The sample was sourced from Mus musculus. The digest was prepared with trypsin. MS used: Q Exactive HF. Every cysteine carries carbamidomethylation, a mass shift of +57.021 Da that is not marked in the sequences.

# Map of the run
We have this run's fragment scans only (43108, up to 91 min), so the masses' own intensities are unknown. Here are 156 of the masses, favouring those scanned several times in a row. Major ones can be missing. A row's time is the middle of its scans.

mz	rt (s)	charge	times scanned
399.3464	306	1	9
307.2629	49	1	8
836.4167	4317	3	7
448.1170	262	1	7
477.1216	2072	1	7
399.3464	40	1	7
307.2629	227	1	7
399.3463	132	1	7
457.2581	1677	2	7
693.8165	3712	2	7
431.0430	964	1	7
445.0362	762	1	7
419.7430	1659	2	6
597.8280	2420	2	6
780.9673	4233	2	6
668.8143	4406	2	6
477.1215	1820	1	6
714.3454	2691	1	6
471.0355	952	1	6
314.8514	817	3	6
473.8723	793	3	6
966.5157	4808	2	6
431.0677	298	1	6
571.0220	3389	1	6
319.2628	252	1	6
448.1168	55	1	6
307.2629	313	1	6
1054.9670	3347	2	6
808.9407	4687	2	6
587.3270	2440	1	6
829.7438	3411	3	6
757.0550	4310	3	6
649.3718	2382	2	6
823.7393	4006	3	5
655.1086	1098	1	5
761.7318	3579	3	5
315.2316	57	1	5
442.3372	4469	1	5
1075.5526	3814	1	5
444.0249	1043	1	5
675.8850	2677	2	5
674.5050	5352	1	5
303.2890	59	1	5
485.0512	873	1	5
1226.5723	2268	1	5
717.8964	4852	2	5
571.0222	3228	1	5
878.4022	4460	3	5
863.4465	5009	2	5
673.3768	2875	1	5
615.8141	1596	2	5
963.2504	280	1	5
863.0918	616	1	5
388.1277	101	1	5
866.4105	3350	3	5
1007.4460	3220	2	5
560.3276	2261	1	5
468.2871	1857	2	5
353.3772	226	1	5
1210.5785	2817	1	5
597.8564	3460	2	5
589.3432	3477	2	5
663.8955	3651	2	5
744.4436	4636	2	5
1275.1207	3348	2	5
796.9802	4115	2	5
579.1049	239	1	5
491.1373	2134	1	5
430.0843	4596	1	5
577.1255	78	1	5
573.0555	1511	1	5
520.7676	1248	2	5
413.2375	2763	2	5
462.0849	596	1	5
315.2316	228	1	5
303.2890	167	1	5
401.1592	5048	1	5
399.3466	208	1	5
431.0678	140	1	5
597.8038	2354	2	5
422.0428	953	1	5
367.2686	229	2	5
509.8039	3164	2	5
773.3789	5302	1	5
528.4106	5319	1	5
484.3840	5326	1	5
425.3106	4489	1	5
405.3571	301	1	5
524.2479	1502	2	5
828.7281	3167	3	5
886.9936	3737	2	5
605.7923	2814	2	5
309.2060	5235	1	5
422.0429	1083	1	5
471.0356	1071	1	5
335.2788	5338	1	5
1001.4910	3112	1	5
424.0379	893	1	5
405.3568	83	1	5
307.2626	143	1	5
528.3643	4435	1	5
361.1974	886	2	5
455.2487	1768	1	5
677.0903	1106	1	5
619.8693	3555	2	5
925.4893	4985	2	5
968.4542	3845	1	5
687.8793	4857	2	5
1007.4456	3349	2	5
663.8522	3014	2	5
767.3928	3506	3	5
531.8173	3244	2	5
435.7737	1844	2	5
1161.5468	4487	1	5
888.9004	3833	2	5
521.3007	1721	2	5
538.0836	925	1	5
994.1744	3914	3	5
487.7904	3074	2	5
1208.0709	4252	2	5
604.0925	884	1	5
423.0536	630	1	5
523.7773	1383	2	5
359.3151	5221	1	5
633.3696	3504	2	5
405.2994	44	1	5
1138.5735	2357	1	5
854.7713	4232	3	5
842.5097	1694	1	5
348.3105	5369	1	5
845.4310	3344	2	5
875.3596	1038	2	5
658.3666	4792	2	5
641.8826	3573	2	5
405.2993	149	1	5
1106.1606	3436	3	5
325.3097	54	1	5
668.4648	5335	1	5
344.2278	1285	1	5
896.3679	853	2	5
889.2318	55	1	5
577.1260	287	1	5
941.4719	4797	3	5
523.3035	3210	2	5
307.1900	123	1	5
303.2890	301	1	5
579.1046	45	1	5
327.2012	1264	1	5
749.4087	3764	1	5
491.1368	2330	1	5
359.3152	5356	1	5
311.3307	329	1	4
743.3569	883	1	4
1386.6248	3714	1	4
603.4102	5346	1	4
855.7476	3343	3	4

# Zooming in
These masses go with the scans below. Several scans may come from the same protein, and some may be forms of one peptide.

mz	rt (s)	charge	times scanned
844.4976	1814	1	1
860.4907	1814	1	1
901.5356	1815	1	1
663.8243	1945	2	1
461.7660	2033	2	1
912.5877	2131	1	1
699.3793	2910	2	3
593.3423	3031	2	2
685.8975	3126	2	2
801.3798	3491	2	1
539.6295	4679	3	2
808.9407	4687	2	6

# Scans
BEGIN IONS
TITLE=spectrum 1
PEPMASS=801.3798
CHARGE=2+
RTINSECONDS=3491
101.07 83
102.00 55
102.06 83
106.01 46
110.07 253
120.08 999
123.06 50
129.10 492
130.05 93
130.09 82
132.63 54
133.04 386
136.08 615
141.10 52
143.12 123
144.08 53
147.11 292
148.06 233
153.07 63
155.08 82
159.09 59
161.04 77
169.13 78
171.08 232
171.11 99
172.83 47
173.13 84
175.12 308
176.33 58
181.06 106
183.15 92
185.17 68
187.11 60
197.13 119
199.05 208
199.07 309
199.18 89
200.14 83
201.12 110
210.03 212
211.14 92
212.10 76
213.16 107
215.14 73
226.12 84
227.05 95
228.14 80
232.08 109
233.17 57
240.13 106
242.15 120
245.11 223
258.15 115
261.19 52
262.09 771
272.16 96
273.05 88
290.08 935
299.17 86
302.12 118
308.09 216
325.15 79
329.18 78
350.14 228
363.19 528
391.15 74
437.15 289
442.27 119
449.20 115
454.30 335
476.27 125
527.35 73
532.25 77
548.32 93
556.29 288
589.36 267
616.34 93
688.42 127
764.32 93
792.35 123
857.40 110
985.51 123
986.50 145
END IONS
Possible sequences:
1) CEFQDAYVLLSEK (confidence 0.99)
Explained peaks:
120.08,immonium F
290.08,b2
262.09,a2
136.08,immonium Y
363.19,y3
129.10,y1-H2O
133.04,a1
147.11,y1
437.15,b3
589.36,y5
350.14,internal DAY
688.42,y6
476.27,y4
449.20,internal DAYV
258.15,y2-H2O
102.06,immonium E
101.07,immonium Q
130.09,y1-NH3

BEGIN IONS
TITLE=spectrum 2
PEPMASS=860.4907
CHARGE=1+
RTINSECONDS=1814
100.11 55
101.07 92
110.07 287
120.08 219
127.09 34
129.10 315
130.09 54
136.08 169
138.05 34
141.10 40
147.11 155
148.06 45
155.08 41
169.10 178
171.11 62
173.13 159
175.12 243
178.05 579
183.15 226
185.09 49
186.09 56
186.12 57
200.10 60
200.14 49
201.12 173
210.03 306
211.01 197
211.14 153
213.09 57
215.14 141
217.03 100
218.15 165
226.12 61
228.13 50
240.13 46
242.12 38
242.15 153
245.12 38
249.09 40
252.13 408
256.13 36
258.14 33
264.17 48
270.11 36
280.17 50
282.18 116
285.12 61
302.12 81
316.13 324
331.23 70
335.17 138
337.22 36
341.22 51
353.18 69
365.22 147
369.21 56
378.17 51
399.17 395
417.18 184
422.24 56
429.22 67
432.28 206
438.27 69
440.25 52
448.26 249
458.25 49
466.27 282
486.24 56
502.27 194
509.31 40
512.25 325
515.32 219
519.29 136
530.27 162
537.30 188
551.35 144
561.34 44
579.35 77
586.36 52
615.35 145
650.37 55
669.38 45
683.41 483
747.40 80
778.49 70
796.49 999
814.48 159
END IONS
Possible sequences:
1) IPAM[+15.9949]TIAK (confidence 0.90)
Explained peaks:
796.49,precursor-CH4SO
683.41,y7-CH4SO
512.25,b5-H2O
129.10,y1-H2O
466.27,b5-CH4SO
183.15,a2
515.32,y5-CH4SO
432.28,y4
502.27,a5
218.15,y2
530.27,b5
147.11,y1
211.14,b2
365.22,b4-CH4SO
282.18,b3
747.40,y7
331.23,y3
429.22,b4
586.36,y6-CH4SO
200.14,y2-H2O

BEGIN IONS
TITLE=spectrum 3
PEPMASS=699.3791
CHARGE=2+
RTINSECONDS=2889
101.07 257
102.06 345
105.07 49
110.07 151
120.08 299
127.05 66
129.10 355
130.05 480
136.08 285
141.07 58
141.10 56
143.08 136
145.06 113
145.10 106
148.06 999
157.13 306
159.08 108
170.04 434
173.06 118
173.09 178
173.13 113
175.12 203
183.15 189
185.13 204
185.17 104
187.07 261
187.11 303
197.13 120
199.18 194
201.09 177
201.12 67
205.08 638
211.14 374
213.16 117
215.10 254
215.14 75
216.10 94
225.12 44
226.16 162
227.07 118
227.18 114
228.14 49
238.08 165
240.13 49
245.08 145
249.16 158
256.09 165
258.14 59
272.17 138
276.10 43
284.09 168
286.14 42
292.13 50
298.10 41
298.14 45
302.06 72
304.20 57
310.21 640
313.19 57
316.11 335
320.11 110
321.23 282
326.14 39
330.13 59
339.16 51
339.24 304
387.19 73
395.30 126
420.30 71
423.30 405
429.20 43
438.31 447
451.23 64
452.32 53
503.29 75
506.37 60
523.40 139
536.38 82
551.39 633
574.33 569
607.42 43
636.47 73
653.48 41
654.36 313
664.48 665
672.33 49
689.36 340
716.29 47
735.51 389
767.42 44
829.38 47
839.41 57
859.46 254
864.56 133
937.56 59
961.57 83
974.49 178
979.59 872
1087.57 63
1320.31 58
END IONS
Possible sequences:
1) KPLVIIAEDVDGE (confidence 0.99)
Explained peaks:
148.06,y1
979.59,b9
664.48,b6
310.21,internal PLV
205.08,y2
551.39,b5
130.05,y1-H2O
438.31,b4
423.30,internal PLVI
735.51,b7
102.06,immonium E
316.11,internal AED
339.24,b3
321.23,b3-H2O
187.07,y2-H2O
226.16,b2
523.40,a5
864.56,b8
320.11,y3
961.57,b9-H2O
536.38,internal PLVII
420.30,b4-H2O
330.13,internal DVD
607.42,internal PLVIIA
429.20,internal IAED
298.10,internal AED-H2O

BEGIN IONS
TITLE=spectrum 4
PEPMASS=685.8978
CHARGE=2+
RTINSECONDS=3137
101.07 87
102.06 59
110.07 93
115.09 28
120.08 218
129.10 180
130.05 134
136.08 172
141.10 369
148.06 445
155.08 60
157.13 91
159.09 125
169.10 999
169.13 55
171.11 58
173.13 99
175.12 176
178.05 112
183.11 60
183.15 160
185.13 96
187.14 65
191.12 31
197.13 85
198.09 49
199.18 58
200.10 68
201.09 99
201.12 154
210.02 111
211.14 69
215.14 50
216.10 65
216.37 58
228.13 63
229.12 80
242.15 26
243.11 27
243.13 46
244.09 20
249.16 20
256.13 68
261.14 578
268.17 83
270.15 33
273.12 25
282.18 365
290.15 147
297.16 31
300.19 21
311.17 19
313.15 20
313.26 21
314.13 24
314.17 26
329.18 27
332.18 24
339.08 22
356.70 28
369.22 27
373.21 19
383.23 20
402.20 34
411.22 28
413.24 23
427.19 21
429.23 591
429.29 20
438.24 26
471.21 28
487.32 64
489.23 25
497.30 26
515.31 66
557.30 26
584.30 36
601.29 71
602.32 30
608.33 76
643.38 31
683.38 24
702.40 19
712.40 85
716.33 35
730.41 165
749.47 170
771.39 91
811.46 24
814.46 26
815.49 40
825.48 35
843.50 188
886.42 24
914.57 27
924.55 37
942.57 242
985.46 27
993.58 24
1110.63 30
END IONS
Possible sequences:
1) KISSVQSIVPALE (confidence 0.99)
Explained peaks:
429.23,y4
261.14,y2
148.06,y1
282.18,internal PAL
942.57,b9
843.50,b8
730.41,b7
130.05,y1-H2O
101.07,immonium Q
712.40,b7-H2O
268.17,internal VPA
515.31,b5
102.06,immonium E
243.13,y2-H2O
924.55,b9-H2O
825.48,b8-H2O
402.20,internal SSVQ
643.38,b6
356.70,b7-H2O++
411.22,y4-H2O
914.57,a9
329.18,internal QSI
497.30,b5-H2O
314.17,y3-H2O
332.18,y3
413.24,b8-H2O++
300.19,internal SIV
311.17,internal QSI-H2O

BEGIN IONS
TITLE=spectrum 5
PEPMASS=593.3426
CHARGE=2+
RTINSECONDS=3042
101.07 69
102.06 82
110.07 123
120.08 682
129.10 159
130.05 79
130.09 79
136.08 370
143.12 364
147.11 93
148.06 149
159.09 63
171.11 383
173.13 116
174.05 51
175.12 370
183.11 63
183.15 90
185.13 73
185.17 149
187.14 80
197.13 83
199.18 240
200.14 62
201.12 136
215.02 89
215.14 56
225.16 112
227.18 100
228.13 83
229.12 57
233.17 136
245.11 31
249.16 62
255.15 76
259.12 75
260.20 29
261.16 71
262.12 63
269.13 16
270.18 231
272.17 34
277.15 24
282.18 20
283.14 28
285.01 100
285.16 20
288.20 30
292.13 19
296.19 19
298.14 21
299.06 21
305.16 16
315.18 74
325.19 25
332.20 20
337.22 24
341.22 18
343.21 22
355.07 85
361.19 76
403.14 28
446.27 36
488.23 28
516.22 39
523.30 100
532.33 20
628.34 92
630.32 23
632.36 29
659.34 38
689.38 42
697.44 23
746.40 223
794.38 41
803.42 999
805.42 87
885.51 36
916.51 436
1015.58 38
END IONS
Possible sequences:
1) GIVLGGGCALLR (confidence 0.99)
Explained peaks:
803.42,y8
916.51,y9
171.11,b2
175.12,y1
143.12,a2
270.18,b3
746.40,y7
228.13,internal LGG
689.38,y6
1015.58,y10
288.20,y2
632.36,y5

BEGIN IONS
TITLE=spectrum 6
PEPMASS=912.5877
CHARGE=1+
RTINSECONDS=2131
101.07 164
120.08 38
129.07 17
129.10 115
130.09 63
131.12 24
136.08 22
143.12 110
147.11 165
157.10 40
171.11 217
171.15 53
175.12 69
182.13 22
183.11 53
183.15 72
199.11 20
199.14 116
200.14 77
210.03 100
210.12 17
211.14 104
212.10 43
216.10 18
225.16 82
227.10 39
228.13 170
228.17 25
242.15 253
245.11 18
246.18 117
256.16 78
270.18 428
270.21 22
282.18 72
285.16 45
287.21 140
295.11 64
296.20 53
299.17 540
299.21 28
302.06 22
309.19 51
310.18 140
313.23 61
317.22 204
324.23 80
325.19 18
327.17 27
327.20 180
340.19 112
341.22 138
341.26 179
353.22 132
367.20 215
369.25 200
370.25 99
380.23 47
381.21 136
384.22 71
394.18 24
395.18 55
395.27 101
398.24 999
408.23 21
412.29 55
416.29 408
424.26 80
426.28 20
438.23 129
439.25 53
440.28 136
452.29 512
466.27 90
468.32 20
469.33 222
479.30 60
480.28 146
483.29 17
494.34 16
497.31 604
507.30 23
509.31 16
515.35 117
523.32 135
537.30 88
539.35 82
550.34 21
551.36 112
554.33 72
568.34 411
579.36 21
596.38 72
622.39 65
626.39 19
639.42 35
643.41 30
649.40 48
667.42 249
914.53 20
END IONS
Possible sequences:
1) VGLQVVAVK (confidence 0.99)
Explained peaks:
398.24,b4
497.31,b5
299.17,internal GLQ
270.18,b3
416.29,y4
667.42,b7
317.22,y3
369.25,internal VVAV
327.20,internal QVV
147.11,y1
101.07,immonium Q
480.28,b5-NH3
341.22,internal LQV
440.28,internal LQVV
515.35,y5
246.18,y2
129.10,a2
596.38,b6
479.30,b5-H2O
649.40,b7-H2O
380.23,b4-H2O
157.10,b2
639.42,a7
643.41,y6
299.21,y3-H2O
228.17,y2-H2O
626.39,y6-NH3

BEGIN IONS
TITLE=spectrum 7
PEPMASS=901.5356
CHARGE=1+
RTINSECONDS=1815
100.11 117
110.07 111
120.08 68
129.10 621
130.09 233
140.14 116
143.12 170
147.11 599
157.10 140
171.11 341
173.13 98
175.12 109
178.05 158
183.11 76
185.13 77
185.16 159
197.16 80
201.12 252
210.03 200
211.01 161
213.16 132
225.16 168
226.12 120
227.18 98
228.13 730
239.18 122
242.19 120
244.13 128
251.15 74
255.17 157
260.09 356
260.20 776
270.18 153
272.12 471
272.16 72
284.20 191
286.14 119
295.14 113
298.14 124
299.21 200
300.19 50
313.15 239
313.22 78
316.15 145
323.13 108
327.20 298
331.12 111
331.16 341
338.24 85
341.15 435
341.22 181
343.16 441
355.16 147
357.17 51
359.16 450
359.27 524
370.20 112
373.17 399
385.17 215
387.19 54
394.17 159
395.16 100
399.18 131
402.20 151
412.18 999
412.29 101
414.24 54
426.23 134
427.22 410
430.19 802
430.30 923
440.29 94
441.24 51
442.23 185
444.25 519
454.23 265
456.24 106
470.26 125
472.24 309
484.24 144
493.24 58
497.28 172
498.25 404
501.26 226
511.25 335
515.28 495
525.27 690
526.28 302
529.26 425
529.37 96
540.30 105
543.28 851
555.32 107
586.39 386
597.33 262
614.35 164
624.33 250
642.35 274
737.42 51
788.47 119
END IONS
Possible sequences:
1) LSDGVAVLK (confidence 0.99)
Explained peaks:
430.30,y4
543.28,b6
260.20,y2
228.13,internal GVA
525.27,b6-H2O
129.10,y1-H2O
147.11,y1
359.27,y3
515.28,a6
272.12,internal DGV
359.16,internal SDGV
343.16,internal DGVA
373.17,b4
586.39,y6
260.09,internal SDG
472.24,b5
327.20,internal GVAV
642.35,b7
454.23,b5-H2O
201.12,b2
624.33,b7-H2O
284.20,internal AVL
614.35,a7
270.18,internal VAV
355.16,b4-H2O
316.15,b3
242.19,y2-H2O
412.29,y4-H2O
173.13,a2
529.37,y5
737.42,b8-H2O

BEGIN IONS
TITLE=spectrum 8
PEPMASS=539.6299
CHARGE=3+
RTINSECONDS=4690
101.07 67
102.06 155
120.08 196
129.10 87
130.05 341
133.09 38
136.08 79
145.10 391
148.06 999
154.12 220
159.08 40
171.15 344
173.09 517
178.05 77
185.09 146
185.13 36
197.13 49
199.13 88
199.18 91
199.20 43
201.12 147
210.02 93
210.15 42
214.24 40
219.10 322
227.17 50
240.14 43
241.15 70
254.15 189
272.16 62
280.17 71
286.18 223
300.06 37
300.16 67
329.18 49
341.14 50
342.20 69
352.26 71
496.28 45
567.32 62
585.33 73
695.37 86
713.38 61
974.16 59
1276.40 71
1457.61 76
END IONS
Possible sequences:
1) TALLDAAGVASLLTTAE (confidence 0.90)
Explained peaks:
148.06,y1
173.09,b2
145.10,a2
130.05,y1-H2O
219.10,y2
286.18,b3
254.15,internal ASL-H2O
102.06,immonium E
201.12,internal SL
199.18,internal LL-CO
695.37,b8-H2O
585.33,b6
342.20,internal LLD
300.16,internal LDA
567.32,b6-H2O
272.16,internal ASL
713.38,b8
227.17,internal LL
496.28,b5-H2O
159.08,internal AS
185.13,internal AL

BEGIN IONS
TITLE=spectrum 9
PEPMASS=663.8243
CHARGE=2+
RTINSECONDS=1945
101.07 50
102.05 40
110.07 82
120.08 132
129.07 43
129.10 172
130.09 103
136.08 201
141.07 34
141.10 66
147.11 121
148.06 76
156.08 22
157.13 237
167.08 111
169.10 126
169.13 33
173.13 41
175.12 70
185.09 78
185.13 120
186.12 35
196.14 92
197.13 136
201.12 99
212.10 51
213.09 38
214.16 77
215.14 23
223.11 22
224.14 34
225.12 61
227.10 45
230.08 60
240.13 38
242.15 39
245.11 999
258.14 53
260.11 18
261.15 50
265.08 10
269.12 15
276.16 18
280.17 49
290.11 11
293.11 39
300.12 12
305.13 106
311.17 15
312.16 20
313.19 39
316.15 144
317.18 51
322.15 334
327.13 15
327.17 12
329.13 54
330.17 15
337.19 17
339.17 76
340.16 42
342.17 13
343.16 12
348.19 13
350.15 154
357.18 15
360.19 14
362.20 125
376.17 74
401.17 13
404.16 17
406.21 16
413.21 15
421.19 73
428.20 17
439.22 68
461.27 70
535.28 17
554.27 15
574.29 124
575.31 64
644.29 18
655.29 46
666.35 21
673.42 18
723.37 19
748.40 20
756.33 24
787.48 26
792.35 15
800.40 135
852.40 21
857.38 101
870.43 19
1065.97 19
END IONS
Possible sequences:
1) QLDITTSEYEK (confidence 0.99)
Explained peaks:
136.08,immonium Y
129.10,y1-H2O
147.11,y1
130.09,y1-NH3
857.38,y7
214.16,a2
339.17,b3-H2O
439.22,y3
225.12,b2-NH3
258.14,y2-H2O
101.07,a1
655.29,y5
102.05,immonium E
242.15,b2
224.14,b2-H2O
756.33,y6
870.43,b8-H2O
276.16,y2
554.27,b5-NH3
357.18,b3

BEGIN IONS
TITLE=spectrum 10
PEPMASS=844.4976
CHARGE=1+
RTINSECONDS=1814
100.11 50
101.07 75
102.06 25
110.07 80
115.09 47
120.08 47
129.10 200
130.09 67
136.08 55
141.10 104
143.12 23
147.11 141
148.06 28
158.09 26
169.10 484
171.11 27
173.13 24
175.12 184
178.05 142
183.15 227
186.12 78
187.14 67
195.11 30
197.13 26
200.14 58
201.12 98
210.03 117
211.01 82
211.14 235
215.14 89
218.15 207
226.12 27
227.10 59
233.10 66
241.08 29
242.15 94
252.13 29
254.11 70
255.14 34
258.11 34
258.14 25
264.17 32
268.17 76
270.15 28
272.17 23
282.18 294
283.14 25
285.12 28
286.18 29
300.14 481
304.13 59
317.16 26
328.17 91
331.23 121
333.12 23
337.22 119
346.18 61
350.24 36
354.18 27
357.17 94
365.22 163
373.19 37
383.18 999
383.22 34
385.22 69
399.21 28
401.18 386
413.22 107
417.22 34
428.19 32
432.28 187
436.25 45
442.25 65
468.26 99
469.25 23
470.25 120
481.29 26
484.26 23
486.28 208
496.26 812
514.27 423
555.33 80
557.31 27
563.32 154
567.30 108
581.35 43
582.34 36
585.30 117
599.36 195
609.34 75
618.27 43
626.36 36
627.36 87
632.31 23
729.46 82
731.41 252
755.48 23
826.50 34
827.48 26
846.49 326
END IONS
Relative to scan 2, the neutral mass is about 15.99 Da lighter. The peaks in common include scan 2's b2, b3, y1, y2, y3 and y4. Shifted by that mass: that scan's b4 to 413.22, b5 to 514.27, y7 to 731.41.
Possible sequences:
1) IPAMTIAK (confidence 0.99)
Explained peaks:
496.26,b5-H2O
300.14,internal PAM
514.27,b5
401.18,internal PAMT
282.18,b3
731.41,y7
211.14,b2
183.15,a2
486.28,a5
218.15,y2
129.10,y1-H2O
599.36,a6
432.28,y4
563.32,y5
147.11,y1
331.23,y3
585.30,internal PAMTIA
413.22,b4
328.17,internal MTI-H2O
627.36,b6
268.17,internal TIA-H2O
609.34,b6-H2O
385.22,a4
346.18,internal MTI
304.13,internal AMT
200.14,y2-H2O
417.22,internal AMTI
286.18,internal TIA

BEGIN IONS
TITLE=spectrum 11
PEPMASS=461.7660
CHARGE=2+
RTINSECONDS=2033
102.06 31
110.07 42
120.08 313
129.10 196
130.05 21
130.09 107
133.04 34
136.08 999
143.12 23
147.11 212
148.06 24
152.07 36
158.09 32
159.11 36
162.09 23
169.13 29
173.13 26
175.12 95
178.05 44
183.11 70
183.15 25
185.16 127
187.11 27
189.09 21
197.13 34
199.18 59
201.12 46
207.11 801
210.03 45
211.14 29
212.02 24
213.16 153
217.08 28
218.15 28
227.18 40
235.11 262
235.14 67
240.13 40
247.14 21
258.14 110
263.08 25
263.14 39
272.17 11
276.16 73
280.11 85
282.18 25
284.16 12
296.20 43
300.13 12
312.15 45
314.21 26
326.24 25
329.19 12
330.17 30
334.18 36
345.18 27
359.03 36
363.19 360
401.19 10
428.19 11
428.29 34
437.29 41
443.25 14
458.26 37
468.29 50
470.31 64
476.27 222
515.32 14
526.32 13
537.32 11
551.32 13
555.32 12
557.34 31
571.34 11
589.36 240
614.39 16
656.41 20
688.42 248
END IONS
Compared with scan 1, the neutral mass is about 679.23 Da lighter. Recurring here: scan 1's y1, y3, y4, y5 and y6.
Possible sequences:
1) AYVLLSEK (confidence 0.99)
Explained peaks:
136.08,immonium Y
207.11,a2
363.19,y3
235.11,b2
688.42,y6
589.36,y5
476.27,y4
147.11,y1
129.10,y1-H2O
213.16,internal VL
185.16,internal VL-CO
258.14,y2-H2O
130.09,y1-NH3
276.16,y2
183.11,internal LS-H2O
235.14,internal YV-CO
199.18,internal LL-CO
201.12,internal LS
312.15,internal LSE-H2O
296.20,internal LLS-H2O
227.18,internal LL
263.14,internal YV
458.26,y4-H2O
334.18,b3
102.06,immonium E
330.17,internal LSE
217.08,internal SE
345.18,y3-H2O
314.21,internal LLS
173.13,internal LS-CO
326.24,internal VLL
189.09,internal SE-CO
443.25,internal LLSE

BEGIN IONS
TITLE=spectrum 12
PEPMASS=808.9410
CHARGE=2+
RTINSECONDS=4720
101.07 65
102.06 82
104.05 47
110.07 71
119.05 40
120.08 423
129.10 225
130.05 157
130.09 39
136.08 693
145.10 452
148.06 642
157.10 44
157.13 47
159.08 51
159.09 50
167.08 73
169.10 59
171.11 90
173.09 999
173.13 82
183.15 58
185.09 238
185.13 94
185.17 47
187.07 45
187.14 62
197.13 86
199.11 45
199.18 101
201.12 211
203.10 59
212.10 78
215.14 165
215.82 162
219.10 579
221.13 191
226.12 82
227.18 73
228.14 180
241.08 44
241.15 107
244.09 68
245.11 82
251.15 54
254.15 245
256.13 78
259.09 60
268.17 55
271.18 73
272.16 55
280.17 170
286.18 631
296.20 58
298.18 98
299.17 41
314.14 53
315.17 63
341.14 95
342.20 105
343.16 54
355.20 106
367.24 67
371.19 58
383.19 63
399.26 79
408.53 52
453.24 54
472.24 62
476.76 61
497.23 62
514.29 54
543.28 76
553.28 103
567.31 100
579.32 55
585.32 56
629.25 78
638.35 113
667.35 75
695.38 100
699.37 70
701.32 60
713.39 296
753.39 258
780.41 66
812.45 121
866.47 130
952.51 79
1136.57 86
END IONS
Same neutral mass as scan 8, in a different charge state. Recurring here: that scan's b2, b3, b6, b8, y1 and y2.
Possible sequences:
1) TALLDAAGVASLLTTAE (confidence 0.99)
Explained peaks:
173.09,b2
148.06,y1
286.18,b3
219.10,y2
145.10,a2
713.39,b8
254.15,internal ASL-H2O
228.14,internal AGV
130.05,y1-H2O
812.45,b9
638.35,b7-H2O
342.20,internal LLD
567.31,b6-H2O
695.38,b8-H2O
102.06,immonium E
952.51,b11-H2O
399.26,b4
315.17,internal GVAS
371.19,internal LDAA
585.32,b6
272.16,internal ASL
268.17,b3-H2O
514.29,b5
299.17,internal AAGV

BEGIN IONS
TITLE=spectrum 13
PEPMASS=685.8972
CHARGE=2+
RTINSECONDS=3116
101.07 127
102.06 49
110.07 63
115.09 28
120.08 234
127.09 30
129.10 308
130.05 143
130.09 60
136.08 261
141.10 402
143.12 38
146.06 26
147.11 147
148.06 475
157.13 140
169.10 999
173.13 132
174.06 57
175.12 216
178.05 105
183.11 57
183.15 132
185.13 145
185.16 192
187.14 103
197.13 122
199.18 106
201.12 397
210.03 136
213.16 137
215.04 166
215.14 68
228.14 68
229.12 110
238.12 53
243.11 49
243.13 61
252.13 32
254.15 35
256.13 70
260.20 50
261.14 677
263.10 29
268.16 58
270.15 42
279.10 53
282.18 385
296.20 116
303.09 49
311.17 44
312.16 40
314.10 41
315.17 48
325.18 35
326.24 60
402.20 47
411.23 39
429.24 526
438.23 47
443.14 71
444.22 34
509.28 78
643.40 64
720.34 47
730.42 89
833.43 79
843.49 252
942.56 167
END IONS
The same precursor as scan 4 and at about the same time. The peaks in common include scan 4's b8, b9, y1, y2 and y4.
Possible sequences:
1) KISSVQSIVPALE (confidence 0.80)
2) something else (confidence 0.20)
Explained peaks:
261.14,y2
429.24,y4
148.06,y1
282.18,internal PAL
843.49,b8
942.56,b9
130.05,y1-H2O
101.07,immonium Q
243.13,y2-H2O
268.16,internal VPA
102.06,immonium E
315.17,internal SVQ
402.20,internal SSVQ
411.23,y4-H2O

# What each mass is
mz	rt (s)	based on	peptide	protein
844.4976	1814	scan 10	IPAMTIAK	Hspd1
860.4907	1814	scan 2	IPAM[+15.9949]TIAK	Hspd1
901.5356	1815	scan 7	LSDGVAVLK	Hspd1
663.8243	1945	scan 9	QLDITTSEYEK	Hspd1
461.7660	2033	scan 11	AYVLLSEK	Hspd1
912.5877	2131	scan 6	VGLQVVAVK	Hspd1
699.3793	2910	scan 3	KPLVIIAEDVDGE	Hspd1
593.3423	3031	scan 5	GIVLGGGCALLR	Hspd1
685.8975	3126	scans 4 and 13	KISSVQSIVPALE	Hspd1
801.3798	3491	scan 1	CEFQDAYVLLSEK	Hspd1
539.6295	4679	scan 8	TALLDAAGVASLLTTAE	Hspd1
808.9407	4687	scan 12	TALLDAAGVASLLTTAE	Hspd1

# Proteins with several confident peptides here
- Scans 1, 2, 3, 4, 5, 6, 7, 8, 9, 10, 11 and 12: 10 peptides of 60 kDa heat shock protein, mitochondrial (Hspd1, P63038). These scans cover residues 237-262, 269-281, 293-301, 377-387, 397-405, 435-446, 474-481 and 527-543 of its 573 residues. Scan 13 may belong here too.